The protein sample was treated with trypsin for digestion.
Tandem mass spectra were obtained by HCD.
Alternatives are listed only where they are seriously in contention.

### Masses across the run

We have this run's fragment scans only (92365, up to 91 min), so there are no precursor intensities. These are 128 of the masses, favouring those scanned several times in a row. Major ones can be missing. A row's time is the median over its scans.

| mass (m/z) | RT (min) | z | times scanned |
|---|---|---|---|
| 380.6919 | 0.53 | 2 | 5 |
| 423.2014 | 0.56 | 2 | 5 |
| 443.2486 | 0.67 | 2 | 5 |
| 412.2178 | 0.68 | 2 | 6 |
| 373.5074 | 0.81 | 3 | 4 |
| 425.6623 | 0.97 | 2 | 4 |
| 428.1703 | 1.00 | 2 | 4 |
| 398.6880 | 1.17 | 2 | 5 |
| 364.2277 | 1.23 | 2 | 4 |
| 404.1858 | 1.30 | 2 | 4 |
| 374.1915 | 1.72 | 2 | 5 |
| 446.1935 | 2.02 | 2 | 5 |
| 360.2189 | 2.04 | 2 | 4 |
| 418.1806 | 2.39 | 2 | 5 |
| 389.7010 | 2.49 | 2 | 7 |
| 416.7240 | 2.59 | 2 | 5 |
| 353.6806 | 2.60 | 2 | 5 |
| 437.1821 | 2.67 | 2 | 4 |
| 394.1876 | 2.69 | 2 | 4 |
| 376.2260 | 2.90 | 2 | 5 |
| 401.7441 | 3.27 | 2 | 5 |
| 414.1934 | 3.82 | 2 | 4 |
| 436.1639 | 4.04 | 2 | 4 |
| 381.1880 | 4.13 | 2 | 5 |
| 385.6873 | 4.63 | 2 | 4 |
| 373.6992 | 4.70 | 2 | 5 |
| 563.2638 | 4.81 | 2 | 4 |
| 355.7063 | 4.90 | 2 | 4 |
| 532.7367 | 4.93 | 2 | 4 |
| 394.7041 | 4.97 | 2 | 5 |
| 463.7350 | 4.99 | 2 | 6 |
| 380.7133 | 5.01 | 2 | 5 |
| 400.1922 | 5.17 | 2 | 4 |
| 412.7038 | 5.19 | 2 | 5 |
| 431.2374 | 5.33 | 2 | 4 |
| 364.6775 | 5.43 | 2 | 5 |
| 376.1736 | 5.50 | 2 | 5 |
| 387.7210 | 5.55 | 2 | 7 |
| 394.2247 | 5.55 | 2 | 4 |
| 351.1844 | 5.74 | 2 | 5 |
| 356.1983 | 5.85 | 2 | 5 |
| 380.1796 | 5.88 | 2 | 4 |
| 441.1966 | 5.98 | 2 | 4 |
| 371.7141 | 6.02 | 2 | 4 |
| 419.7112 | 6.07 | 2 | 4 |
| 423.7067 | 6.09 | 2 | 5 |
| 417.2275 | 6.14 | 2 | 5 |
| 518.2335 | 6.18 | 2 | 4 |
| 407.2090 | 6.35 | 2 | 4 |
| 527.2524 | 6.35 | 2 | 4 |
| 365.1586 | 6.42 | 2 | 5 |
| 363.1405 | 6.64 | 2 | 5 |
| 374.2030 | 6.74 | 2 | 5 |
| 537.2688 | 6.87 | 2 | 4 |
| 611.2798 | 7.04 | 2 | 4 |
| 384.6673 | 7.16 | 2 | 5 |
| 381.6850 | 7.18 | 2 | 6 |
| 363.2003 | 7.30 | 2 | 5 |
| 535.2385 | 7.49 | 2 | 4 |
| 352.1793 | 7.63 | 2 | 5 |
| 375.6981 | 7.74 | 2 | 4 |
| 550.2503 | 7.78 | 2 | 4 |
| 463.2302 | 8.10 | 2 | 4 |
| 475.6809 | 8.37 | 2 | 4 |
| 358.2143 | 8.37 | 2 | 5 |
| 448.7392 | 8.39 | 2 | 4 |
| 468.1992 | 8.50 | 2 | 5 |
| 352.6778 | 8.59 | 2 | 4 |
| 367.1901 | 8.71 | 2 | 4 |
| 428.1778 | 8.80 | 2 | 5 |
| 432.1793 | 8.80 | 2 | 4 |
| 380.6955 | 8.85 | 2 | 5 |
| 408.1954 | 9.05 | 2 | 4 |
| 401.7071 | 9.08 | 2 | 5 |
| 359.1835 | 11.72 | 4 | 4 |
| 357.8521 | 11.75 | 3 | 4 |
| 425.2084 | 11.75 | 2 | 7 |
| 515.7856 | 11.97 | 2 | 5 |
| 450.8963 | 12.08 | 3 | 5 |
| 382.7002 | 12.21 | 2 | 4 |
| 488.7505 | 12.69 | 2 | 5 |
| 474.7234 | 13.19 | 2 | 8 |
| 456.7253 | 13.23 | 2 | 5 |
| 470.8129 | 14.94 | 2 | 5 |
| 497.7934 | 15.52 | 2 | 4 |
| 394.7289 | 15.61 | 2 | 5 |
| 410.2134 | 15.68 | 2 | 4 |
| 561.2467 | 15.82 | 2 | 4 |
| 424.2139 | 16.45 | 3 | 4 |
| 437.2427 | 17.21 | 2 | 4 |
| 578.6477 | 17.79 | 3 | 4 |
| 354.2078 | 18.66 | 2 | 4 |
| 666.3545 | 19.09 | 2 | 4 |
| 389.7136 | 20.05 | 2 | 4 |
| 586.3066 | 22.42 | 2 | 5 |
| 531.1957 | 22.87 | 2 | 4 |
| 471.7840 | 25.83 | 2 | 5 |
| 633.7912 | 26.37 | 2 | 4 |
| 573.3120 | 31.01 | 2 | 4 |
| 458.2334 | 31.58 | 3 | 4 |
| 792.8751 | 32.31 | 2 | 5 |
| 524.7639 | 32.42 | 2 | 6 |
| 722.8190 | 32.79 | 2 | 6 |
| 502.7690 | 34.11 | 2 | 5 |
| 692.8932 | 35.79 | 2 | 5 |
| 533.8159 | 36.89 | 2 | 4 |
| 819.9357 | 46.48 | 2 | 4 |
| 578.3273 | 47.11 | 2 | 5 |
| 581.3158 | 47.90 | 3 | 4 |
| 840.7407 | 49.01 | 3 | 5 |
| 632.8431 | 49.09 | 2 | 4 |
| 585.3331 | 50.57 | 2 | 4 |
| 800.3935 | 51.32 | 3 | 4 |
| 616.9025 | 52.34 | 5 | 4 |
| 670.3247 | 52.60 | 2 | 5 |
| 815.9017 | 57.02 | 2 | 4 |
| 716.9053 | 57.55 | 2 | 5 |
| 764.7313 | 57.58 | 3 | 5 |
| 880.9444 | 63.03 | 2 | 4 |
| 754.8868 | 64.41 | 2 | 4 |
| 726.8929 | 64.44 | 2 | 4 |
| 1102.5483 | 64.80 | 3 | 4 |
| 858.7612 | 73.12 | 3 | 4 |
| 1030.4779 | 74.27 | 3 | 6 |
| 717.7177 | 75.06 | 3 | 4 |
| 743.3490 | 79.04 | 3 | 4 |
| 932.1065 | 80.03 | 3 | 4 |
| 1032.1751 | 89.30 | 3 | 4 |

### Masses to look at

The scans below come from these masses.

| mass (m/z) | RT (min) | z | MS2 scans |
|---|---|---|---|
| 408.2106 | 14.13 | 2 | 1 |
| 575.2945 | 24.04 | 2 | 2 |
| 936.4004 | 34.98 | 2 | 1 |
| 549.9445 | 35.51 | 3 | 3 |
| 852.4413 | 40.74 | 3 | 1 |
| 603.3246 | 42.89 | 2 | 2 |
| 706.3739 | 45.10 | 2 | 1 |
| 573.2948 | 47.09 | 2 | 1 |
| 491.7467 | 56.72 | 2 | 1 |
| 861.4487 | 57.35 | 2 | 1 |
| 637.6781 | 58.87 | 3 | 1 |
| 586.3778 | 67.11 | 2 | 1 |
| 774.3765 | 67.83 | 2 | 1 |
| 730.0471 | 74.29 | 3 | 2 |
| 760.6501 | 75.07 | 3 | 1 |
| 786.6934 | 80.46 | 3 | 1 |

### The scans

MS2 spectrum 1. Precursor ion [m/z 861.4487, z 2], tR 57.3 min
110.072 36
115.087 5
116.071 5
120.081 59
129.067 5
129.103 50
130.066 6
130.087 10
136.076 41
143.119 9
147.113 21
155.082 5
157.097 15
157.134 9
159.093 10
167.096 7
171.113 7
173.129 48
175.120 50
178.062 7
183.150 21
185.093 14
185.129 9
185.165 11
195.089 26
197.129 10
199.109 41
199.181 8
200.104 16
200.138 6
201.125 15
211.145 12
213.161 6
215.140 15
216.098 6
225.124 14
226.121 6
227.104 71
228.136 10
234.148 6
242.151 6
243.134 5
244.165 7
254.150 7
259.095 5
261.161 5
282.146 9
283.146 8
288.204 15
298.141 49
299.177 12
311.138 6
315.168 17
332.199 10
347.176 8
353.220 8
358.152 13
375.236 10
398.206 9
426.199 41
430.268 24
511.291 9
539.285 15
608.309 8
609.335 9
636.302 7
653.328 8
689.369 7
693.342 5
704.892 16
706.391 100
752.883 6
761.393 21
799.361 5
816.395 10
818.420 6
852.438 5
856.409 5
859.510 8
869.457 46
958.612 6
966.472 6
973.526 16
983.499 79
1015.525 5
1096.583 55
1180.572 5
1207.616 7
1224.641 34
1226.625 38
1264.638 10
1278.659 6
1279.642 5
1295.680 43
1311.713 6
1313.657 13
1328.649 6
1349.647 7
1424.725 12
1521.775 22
Top hit: SIPEAQLNYPSFSIR
Certainty: high
Peaks accounted for:
  120.08 immonium F
  136.08 immonium Y
  157.10 int. PS-CO
  173.13 a2
  175.12 y1
  183.15 int. IP-CO
  185.09 int. PS
  199.11 int. PE-CO
  200.10 int. AQ
  200.14 int. LN-CO
  201.13 b2
  211.15 int. IP
  227.10 int. PE
  228.14 int. LN
  242.15 int. QL
  288.20 y2
  298.14 int. PEA
  375.24 y3
  426.20 int. PEAQ
  539.29 int. PEAQL
  608.31 b6-H2O
  609.34 y5
  653.33 int. PEAQLN
  689.37 y6-NH3
  706.39 y6
  752.88 y13-NH3²⁺
  761.39 y13²⁺
  852.44 precursor-H2O²⁺
  869.46 y7
  966.47 y8-NH3
  983.50 y8
  1096.58 y9
  1207.62 y10-NH3
  1224.64 y10
  1278.66 y11-NH3
  1295.68 y11
  1424.73 y12
  1521.78 y13

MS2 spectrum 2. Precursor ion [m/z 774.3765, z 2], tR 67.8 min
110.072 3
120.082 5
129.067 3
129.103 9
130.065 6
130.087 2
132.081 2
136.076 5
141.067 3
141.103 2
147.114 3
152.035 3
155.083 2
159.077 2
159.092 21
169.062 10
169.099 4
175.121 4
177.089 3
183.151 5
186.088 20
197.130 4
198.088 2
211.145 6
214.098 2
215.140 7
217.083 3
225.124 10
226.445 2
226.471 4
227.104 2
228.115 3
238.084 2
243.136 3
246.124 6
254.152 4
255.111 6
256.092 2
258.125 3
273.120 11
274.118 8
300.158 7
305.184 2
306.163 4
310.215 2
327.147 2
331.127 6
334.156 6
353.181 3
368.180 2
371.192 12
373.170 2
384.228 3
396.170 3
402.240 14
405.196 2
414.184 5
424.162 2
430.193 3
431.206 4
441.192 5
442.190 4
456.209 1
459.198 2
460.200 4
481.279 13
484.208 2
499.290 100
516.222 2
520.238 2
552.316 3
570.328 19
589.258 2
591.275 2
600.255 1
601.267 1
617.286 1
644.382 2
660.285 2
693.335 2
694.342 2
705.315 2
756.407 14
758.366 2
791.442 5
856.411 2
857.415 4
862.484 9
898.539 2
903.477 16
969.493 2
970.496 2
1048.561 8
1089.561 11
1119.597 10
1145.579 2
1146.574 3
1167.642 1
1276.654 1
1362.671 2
Top hit: GQSWWFWAPPGTK
Certainty: high
Peaks accounted for:
  120.08 immonium F
  129.10 y1-H2O
  130.09 y1-NH3
  141.07 int. GT-H2O
  141.10 int. AP-CO
  147.11 y1
  155.08 int. PG
  159.08 int. GT
  159.09 immonium W
  169.06 b2-NH3
  169.10 int. AP
  186.09 b2
  246.12 int. SW-CO
  255.11 b3-H2O
  256.09 b3-NH3
  258.13 int. WA
  273.12 b3
  274.12 int. SW
  305.18 y3
  306.16 int. WF-CO
  334.16 int. WF
  373.17 int. WW
  384.23 y4-H2O
  402.24 y4
  405.20 int. FWA
  431.21 a4
  441.19 b4-H2O
  442.19 int. SWW-H2O
  459.20 b4
  460.20 int. SWW
  481.28 y5-H2O
  499.29 y5
  520.24 int. WWF
  552.32 y6-H2O
  570.33 y6
  591.28 int. WFWA
  756.41 y7
  903.48 y8
  1089.56 y9
  1362.67 y11

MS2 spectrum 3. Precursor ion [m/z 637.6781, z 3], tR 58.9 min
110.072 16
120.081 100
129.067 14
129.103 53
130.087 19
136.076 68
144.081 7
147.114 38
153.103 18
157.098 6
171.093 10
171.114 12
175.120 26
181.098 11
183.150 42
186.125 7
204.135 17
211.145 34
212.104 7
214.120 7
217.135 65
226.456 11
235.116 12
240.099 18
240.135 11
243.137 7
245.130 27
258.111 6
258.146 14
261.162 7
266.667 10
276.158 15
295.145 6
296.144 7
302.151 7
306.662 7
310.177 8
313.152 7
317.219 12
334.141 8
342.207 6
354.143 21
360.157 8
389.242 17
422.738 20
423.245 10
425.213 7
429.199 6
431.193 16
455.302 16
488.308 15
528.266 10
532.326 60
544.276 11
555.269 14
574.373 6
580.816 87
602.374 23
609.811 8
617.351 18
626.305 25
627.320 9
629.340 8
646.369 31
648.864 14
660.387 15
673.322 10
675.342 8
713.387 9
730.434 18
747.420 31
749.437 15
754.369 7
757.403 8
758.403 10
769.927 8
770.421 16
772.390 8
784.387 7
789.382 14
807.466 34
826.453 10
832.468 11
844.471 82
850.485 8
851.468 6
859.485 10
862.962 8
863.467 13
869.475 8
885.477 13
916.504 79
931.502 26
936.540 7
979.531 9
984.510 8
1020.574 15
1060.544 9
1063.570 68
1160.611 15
Top hit: KVNLFFTESPTNPFLR at M+1
Certainty: high
Peaks accounted for:
  120.08 immonium F
  175.12 y1
  211.15 b2-NH3
  266.67 y4²⁺
  313.15 int. PTN
  422.74 y7²⁺
  455.30 b4
  532.33 y4
  574.37 a5
  602.37 b5
  629.34 y5-NH3
  646.37 y5
  747.42 y6
  749.44 b6
  826.45 y7-H2O
  832.47 b7-H2O
  844.47 y7
  850.49 b7
  931.50 y8
  979.53 b8
  1060.54 y9

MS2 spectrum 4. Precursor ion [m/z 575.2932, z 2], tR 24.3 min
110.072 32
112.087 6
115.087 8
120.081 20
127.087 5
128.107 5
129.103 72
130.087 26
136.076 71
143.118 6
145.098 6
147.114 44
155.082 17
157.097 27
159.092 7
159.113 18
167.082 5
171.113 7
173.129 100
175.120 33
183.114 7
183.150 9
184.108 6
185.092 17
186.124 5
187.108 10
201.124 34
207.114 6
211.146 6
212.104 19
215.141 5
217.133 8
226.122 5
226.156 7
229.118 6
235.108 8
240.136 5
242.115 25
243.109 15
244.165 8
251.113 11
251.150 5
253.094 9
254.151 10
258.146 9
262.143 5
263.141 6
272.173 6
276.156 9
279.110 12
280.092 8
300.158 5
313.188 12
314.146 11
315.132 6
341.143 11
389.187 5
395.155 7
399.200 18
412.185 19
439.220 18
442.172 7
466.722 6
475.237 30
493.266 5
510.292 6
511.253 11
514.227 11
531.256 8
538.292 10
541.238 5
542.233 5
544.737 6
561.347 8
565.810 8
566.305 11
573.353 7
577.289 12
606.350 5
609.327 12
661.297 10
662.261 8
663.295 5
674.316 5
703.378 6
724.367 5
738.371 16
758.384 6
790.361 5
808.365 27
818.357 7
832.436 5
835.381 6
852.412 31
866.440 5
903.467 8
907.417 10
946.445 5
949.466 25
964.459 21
Top hit: SLPNEAVYEK
Certainty: high
Peaks accounted for:
  129.10 y1-H2O
  130.09 y1-NH3
  136.08 immonium Y
  147.11 y1
  173.13 a2
  183.11 b2-H2O
  201.12 b2
  258.15 y2-H2O
  276.16 y2
  300.16 int. EAV
  315.13 int. NEA
  412.19 int. PNEA
  439.22 y3
  466.72 y8-NH3²⁺
  475.24 y8²⁺
  511.25 int. PNEAV
  538.29 y4
  609.33 y5
  674.32 int. PNEAVY
  738.37 y6
  835.38 y7-NH3
  852.41 y7
  949.47 y8

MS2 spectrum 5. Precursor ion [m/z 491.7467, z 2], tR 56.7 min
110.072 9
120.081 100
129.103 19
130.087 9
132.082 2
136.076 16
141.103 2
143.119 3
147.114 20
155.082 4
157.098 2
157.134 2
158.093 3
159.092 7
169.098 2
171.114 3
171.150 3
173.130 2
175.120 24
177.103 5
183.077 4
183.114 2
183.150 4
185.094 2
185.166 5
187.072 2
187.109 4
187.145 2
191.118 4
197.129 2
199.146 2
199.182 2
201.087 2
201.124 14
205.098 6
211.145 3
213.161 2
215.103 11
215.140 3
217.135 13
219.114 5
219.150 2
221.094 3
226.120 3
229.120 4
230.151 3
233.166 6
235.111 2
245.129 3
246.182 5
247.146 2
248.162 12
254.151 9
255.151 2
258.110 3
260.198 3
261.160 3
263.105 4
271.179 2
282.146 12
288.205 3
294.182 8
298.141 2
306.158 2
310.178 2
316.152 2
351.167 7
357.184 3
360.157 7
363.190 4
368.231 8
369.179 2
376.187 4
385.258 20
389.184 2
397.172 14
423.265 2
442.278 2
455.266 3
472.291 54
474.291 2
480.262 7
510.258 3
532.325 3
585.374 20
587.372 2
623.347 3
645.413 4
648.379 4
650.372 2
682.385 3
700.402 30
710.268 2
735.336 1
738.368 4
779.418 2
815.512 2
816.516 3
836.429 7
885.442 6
Top hit: PFDLFDTK
Certainty: high
Peaks accounted for:
  120.08 immonium F
  129.10 y1-H2O
  130.09 y1-NH3
  147.11 y1
  217.14 a2
  230.15 y2-H2O
  245.13 b2
  248.16 y2
  360.16 b3
  363.19 y3
  376.19 int. FDL
  510.26 y4
  623.35 y5
  735.34 b6
  738.37 y6
  885.44 y7

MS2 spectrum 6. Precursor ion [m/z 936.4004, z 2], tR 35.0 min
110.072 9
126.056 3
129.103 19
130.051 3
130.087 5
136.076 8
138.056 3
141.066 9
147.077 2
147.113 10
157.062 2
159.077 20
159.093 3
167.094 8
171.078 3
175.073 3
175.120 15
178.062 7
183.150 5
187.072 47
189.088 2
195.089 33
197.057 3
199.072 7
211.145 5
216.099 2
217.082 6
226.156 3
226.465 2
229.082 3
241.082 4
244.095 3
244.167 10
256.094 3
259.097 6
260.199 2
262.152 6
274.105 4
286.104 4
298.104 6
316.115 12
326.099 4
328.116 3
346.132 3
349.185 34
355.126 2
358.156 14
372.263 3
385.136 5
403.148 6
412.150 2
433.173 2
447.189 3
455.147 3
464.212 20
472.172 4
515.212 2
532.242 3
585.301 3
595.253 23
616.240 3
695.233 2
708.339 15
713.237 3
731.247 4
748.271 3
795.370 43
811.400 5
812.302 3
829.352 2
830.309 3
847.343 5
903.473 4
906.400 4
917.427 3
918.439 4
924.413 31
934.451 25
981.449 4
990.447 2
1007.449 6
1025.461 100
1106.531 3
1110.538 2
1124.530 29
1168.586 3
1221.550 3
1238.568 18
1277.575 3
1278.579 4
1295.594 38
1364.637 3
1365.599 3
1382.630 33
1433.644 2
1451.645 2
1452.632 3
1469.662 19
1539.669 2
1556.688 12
Top hit: GEESSSGNVTESLMDSSR
Certainty: high
Peaks accounted for:
  147.08 int. SS-CO
  157.06 int. SS-H2O
  159.08 a2
  175.07 int. SS
  175.12 y1
  187.07 b2
  189.09 int. ES-CO
  199.07 int. ES-H2O
  217.08 int. ES
  262.15 y2
  298.10 b3-H2O
  316.12 b3
  349.19 y3
  385.14 b4-H2O
  403.15 b4
  447.19 y4-NH3
  464.21 y4
  472.17 b5-H2O
  595.25 y5
  708.34 y6
  731.25 b8-NH3
  748.27 b8
  795.37 y7
  847.34 b9
  906.40 y8-H2O
  924.41 y8
  1007.45 y9-H2O
  1025.46 y9
  1124.53 y10
  1221.55 y11-NH3
  1238.57 y11
  1277.58 y12-H2O
  1278.58 y12-NH3
  1295.59 y12
  1365.60 y13-NH3
  1382.63 y13
  1451.65 y14-H2O
  1452.63 y14-NH3
  1469.66 y14
  1539.67 y15-NH3
  1556.69 y15

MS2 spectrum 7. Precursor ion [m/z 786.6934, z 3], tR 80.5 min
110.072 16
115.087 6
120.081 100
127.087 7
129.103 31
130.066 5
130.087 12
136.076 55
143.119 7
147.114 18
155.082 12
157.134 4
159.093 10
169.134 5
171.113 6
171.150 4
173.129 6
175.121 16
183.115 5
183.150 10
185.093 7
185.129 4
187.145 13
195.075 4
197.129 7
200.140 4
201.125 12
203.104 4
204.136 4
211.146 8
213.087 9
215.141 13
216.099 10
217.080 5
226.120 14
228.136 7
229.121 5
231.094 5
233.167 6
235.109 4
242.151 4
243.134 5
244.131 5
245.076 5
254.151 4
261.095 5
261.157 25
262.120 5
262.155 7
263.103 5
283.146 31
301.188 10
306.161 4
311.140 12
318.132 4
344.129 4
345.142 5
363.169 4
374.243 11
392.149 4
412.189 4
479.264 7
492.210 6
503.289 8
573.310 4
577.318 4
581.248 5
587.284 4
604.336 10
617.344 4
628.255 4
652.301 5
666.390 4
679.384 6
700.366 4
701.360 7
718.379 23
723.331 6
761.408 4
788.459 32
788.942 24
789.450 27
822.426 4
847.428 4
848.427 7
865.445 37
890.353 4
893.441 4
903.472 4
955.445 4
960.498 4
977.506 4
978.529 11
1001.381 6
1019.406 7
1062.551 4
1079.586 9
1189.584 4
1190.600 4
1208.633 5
Top hit: FYTTDFDEMETLFNTEINK
Certainty: fairly high
Peaks accounted for:
  120.08 immonium F
  129.10 y1-H2O
  130.09 y1-NH3
  136.08 immonium Y
  147.11 y1
  185.09 int. TT-H2O
  187.15 int. TL-CO
  197.13 int. TL-H2O
  200.14 int. IN-CO
  203.10 int. TT
  215.14 int. TL
  216.10 int. NT
  228.14 int. IN
  235.11 int. DF-CO
  243.13 int. EI
  244.13 y2-NH3
  261.16 y2
  262.12 int. FN
  263.10 int. DF
  283.15 a2
  311.14 b2
  318.13 int. TTD
  345.14 int. NTE
  363.17 int. FNT
  374.24 y3
  392.15 int. FDE
  412.19 b3
  492.21 int. FNTE
  503.29 y4
  604.34 y5
  628.26 b5
  700.37 y6-H2O
  701.36 y6-NH3
  718.38 y6
  847.43 y7-H2O
  848.43 y7-NH3
  865.45 y7
  890.35 b7
  978.53 y8
  1001.38 b8-H2O
  1019.41 b8
  1062.55 y9-NH3
  1079.59 y9
  1190.60 y10-H2O
  1208.63 y10

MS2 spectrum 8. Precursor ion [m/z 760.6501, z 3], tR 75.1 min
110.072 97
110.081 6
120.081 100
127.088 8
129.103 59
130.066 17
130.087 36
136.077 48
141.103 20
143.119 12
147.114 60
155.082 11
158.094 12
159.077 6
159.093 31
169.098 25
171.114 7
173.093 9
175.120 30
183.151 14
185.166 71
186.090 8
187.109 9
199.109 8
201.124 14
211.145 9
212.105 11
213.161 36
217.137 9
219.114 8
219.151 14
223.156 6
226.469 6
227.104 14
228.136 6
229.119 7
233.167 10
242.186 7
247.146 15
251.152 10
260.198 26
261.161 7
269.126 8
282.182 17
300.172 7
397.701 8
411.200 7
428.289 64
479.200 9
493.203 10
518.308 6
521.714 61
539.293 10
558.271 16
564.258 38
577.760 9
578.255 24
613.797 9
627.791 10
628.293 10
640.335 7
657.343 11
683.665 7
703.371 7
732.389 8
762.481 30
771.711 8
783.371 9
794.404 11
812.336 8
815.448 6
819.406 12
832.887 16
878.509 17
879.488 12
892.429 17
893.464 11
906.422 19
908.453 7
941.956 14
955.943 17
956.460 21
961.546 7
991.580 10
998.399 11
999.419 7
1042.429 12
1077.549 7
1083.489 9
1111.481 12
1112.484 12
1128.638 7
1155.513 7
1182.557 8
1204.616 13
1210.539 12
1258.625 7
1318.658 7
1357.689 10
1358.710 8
Top hit: unknown

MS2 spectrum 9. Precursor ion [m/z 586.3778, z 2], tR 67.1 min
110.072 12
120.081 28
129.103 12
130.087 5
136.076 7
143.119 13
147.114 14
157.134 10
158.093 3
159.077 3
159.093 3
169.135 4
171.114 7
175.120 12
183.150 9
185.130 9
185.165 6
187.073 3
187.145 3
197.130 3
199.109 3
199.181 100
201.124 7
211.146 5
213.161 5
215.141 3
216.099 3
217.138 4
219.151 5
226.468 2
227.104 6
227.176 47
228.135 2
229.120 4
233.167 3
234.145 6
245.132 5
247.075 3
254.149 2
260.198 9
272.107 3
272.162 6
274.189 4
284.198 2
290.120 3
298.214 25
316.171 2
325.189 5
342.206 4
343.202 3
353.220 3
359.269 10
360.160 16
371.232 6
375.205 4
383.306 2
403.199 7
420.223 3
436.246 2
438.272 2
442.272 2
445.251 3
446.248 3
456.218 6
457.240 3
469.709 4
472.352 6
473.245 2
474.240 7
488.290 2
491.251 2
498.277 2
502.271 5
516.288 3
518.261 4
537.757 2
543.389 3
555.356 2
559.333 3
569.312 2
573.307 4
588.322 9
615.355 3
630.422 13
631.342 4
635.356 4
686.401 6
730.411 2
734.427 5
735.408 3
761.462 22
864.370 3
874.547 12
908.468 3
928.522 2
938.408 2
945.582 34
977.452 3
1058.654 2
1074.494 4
Top hit: LIALMSAIVLK
Certainty: high
Peaks accounted for:
  129.10 y1-H2O
  130.09 y1-NH3
  147.11 y1
  157.13 int. IA-CO
  159.08 int. SA
  185.13 int. IA
  185.17 int. IV-CO
  199.18 a2
  213.16 int. IV
  217.14 int. LM-CO
  227.18 b2
  245.13 int. LM
  254.15 int. SAI-H2O
  260.20 y2
  272.11 int. MSA-H2O
  272.16 int. SAI
  284.20 int. AIV
  290.12 int. MSA
  298.21 b3
  316.17 int. ALM
  359.27 y3
  371.23 int. SAIV
  472.35 y4
  543.39 y5
  630.42 y6
  761.46 y7
  874.55 y8
  945.58 y9

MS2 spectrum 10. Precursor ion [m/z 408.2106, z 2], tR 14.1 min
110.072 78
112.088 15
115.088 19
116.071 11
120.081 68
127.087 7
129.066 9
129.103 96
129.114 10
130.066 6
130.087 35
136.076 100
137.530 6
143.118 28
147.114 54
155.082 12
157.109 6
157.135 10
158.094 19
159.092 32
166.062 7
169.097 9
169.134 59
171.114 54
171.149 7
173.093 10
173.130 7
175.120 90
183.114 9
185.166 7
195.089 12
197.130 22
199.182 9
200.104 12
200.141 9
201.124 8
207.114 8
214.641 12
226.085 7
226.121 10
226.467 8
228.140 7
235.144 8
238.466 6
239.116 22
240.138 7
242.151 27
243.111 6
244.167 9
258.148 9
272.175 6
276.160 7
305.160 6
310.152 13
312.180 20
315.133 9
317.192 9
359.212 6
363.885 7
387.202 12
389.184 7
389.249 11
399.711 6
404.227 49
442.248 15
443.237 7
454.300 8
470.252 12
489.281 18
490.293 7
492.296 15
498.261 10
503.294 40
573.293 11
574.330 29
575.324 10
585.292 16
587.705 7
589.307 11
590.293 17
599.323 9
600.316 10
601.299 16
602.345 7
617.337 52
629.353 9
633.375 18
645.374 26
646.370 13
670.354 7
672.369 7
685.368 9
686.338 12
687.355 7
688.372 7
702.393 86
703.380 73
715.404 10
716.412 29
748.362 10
Top hit: QPFNGPR
Certainty: fairly high
Peaks accounted for:
  112.09 immonium R-NH3
  120.08 immonium F
  129.11 immonium R
  157.11 y1-H2O
  158.09 y1-NH3
  175.12 y1
  226.12 b2
  272.18 y2
  443.24 y4
  590.29 y5
  687.36 y6

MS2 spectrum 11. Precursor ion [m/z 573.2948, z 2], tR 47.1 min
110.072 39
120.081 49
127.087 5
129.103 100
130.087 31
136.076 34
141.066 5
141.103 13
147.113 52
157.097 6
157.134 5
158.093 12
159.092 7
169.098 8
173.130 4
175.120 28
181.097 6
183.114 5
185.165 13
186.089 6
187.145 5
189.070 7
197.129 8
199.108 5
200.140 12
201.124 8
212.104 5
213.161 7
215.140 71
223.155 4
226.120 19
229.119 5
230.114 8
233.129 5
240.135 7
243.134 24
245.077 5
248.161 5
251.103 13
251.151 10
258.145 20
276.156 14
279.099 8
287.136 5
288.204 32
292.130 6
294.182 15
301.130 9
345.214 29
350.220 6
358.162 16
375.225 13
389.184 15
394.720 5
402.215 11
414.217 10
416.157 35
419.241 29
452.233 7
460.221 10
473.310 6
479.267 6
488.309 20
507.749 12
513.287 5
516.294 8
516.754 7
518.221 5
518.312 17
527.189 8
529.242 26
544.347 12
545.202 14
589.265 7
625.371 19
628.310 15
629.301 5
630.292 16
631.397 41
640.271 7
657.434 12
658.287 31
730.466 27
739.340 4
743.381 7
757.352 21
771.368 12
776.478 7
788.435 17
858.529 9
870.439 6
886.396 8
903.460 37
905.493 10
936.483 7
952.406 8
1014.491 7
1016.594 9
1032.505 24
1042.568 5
Top hit: LEDYHLVEK
Certainty: high
Peaks accounted for:
  110.07 immonium H
  129.10 y1-H2O
  130.09 y1-NH3
  136.08 immonium Y
  147.11 y1
  215.14 a2
  243.13 b2
  258.15 y2-H2O
  276.16 y2
  350.22 int. HLV
  358.16 b3
  375.23 y3
  394.72 y6²⁺
  414.22 int. YHL
  416.16 int. DYH
  452.23 y7²⁺
  488.31 y4
  507.75 y8-H2O²⁺
  513.29 int. YHLV
  516.75 y8²⁺
  529.24 int. DYHL
  545.20 int. EDYH
  625.37 y5
  630.29 a5
  640.27 b5-H2O
  658.29 b5
  771.37 b6
  788.44 y6
  870.44 b7
  903.46 y7
  1014.49 y8-H2O
  1032.51 y8

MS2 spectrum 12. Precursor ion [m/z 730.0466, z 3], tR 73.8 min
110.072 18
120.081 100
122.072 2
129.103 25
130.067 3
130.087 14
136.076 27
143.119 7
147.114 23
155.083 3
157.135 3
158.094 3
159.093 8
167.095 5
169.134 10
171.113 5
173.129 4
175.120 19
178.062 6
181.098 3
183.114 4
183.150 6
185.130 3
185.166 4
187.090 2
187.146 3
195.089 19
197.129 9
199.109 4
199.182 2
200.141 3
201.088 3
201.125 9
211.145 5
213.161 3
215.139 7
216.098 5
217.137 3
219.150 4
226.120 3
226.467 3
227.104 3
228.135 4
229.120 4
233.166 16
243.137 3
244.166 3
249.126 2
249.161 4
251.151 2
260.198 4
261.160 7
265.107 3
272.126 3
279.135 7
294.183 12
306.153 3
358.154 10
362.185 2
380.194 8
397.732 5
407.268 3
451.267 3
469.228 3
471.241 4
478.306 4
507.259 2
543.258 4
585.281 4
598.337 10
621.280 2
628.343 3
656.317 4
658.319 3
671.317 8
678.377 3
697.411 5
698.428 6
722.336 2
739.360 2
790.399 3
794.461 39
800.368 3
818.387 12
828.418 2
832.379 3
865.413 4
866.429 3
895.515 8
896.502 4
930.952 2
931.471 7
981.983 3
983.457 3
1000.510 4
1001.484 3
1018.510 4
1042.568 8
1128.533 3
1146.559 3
Top hit: ELHYQFLSQFTPVFYIR
Certainty: high
Peaks accounted for:
  110.07 immonium H
  120.08 immonium F
  136.08 immonium Y
  158.09 y1-NH3
  169.13 int. PV-CO
  171.11 int. TP-CO
  173.13 int. LS-CO
  175.12 y1
  181.10 int. TP-H2O
  183.11 int. LS-H2O
  197.13 int. PV
  199.11 int. TP
  201.13 int. LS
  215.14 a2
  216.10 int. SQ
  233.17 int. FL-CO
  243.14 b2
  249.13 int. FT
  251.15 int. LH
  261.16 int. FL
  362.19 b3-H2O
  380.19 b3
  397.73 y6²⁺
  451.27 y3
  507.26 int. PVFY
  543.26 b4
  598.34 y4
  671.32 b5
  697.41 y5
  794.46 y6
  800.37 b6-H2O
  818.39 b6
  895.52 y7
  931.47 b7
  1001.48 b8-NH3
  1018.51 b8
  1042.57 y8
  1146.56 b9

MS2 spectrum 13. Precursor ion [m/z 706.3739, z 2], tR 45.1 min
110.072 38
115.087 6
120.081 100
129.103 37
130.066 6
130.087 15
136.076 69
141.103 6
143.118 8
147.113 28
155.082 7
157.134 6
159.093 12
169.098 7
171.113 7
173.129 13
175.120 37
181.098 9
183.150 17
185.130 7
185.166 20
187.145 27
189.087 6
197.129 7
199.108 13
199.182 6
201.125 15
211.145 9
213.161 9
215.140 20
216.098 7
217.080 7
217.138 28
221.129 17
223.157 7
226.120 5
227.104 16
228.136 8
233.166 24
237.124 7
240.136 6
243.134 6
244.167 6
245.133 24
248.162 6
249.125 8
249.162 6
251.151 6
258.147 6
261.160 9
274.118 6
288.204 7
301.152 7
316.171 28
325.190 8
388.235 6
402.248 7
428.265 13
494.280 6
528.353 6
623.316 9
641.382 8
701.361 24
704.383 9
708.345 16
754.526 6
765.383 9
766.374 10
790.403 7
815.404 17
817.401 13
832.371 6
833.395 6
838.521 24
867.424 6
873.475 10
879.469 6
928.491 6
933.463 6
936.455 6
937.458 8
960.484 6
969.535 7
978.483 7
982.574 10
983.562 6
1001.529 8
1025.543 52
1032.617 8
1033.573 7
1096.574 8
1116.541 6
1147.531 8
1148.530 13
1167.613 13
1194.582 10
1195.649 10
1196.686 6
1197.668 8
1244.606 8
Top hit: MLAAPINPSDINR
Certainty: high
Peaks accounted for:
  175.12 y1
  217.14 a2
  245.13 b2
  316.17 b3
  402.25 y3
  701.36 y6
  815.40 y7
  928.49 y8
  1025.54 y9
  1096.57 y10
  1167.61 y11
Probable second peptide in the scan: GSFETVHIQDALGHEFATR, charge 3, m/z 705.68; its peaks: y5 623.32, y7 817.40, y10 1116.54, y11 1244.61

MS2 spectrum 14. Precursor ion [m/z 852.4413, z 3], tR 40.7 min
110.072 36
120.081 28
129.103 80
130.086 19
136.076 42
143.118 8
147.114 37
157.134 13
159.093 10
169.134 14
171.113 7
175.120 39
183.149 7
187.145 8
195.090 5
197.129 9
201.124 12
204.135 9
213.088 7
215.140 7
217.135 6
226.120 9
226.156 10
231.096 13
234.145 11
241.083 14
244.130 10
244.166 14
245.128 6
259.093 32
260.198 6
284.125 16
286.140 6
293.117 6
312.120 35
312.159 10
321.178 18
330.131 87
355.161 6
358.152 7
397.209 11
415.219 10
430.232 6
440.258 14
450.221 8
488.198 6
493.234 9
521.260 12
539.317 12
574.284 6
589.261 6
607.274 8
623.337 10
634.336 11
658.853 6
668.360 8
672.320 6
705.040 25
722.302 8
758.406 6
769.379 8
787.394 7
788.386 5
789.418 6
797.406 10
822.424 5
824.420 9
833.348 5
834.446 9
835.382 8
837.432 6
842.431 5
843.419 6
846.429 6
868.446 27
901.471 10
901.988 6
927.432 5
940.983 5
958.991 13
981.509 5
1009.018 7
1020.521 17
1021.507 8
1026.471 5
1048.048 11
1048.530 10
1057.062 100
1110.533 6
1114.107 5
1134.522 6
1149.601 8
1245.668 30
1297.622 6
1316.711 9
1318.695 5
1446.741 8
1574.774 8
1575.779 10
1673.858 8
Top hit: EEAIPVDKVEEAPKGESLLAESSK
Certainty: high
Peaks accounted for:
  129.10 y1-H2O
  130.09 y1-NH3
  147.11 y1
  169.13 int. PV-CO
  197.13 int. PV
  201.12 int. SL
  226.16 int. PK
  231.10 a2
  234.15 y2
  241.08 b2-H2O
  244.13 int. DK
  259.09 b2
  312.12 b3-H2O
  321.18 y3
  330.13 b3
  450.22 y4
  521.26 y5
  539.32 int. PVDKV
  623.34 y12²⁺
  634.34 y6
  658.85 y13²⁺
  668.36 int. PVDKVE
  788.39 b15-NH3²⁺
  834.45 y8
  837.43 y16²⁺
  846.43 precursor-H2O³⁺
  901.47 y17²⁺
  958.99 y18²⁺
  981.51 b9
  1009.02 b19-H2O²⁺
  1020.52 y10
  1048.05 y20-H2O²⁺
  1048.53 y20-NH3²⁺
  1057.06 y20²⁺
  1245.67 y12
  1316.71 y13
  1574.77 y15
  1575.78 b15-NH3
  1673.86 y16

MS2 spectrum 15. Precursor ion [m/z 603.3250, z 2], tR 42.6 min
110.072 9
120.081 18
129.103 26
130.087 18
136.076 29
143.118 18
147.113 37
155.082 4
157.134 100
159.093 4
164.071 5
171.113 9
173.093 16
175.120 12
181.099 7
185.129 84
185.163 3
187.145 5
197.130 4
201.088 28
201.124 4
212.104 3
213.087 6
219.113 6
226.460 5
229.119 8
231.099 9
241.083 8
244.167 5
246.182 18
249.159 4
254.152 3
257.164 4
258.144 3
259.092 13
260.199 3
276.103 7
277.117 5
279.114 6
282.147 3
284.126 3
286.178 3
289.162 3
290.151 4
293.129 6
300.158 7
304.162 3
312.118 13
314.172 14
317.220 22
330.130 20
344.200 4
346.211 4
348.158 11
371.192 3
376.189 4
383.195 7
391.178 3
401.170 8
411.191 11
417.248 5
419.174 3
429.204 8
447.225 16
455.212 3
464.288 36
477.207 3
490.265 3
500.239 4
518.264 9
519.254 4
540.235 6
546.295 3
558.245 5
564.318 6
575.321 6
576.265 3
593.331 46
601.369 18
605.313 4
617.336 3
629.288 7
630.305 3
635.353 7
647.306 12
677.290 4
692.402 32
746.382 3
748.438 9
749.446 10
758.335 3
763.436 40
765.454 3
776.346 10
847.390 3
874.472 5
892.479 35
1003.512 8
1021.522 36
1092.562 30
Top hit: LAEEAVEFAVK
Certainty: high
Peaks accounted for:
  120.08 immonium F
  129.10 y1-H2O
  130.09 y1-NH3
  143.12 int. AV-CO
  147.11 y1
  157.13 a2
  171.11 int. AV
  173.09 int. AE-CO
  185.13 b2
  201.09 int. AE
  201.12 int. VE-CO
  219.11 int. FA
  229.12 int. VE
  231.10 int. EE-CO
  241.08 int. EE-H2O
  246.18 y2
  259.09 int. EE
  277.12 int. EF
  282.15 int. EAV-H2O
  286.18 a3
  300.16 int. EAV
  312.12 int. AEE-H2O
  314.17 b3
  317.22 y3
  330.13 int. AEE
  348.16 int. EFA
  376.19 int. VEF
  401.17 int. AEEA
  447.23 int. AVEF
  464.29 y4
  575.32 y5-H2O
  593.33 y5
  692.40 y6
  763.44 y7
  874.47 y8-H2O
  892.48 y8
  1003.51 y9-H2O
  1021.52 y9
  1092.56 y10

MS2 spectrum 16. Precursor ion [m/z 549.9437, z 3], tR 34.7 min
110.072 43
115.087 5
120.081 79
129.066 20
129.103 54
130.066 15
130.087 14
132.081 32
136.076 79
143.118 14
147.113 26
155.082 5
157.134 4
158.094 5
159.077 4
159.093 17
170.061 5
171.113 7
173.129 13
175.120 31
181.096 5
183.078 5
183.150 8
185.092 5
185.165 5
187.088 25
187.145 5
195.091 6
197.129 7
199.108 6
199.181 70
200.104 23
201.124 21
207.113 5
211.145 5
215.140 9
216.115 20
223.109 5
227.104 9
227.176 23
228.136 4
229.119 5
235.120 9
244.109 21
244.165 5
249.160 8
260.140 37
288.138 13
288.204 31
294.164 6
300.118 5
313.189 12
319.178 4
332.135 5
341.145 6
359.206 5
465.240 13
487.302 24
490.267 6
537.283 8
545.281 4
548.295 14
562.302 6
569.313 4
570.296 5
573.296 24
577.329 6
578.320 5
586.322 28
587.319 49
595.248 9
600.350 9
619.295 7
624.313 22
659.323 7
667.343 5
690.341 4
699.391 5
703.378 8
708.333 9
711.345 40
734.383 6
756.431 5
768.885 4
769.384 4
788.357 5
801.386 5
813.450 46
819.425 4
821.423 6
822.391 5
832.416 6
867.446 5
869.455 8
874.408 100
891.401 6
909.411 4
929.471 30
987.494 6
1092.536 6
Top hit: GWAQLYPETDPSRK
Certainty: high
Peaks accounted for:
  129.10 y1-H2O
  130.09 y1-NH3
  136.08 immonium Y
  147.11 y1
  159.09 immonium W
  216.12 a2
  244.11 b2
  465.24 y8²⁺
  487.30 y4
  667.34 y11²⁺
  703.38 y6
  832.42 y7
  929.47 y8
  1092.54 y9

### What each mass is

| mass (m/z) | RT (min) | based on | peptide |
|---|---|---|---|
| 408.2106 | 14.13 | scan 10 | QPFNGPR |
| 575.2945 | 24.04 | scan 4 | SLPNEAVYEK |
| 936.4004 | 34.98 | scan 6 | GEESSSGNVTESLMDSSR |
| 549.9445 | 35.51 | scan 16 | GWAQLYPETDPSRK |
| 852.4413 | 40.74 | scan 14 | EEAIPVDKVEEAPKGESLLAESSK |
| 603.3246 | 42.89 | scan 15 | LAEEAVEFAVK |
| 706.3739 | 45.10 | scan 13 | MLAAPINPSDINR |
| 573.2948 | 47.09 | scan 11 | LEDYHLVEK |
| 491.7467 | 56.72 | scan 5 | PFDLFDTK |
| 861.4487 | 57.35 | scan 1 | SIPEAQLNYPSFSIR |
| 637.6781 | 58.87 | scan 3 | KVNLFFTESPTNPFLR at M+1 |
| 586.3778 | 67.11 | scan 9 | LIALMSAIVLK |
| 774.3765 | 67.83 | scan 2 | GQSWWFWAPPGTK |
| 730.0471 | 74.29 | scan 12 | ELHYQFLSQFTPVFYIR |
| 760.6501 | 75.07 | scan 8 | no label |
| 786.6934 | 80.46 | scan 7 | FYTTDFDEMETLFNTEINK |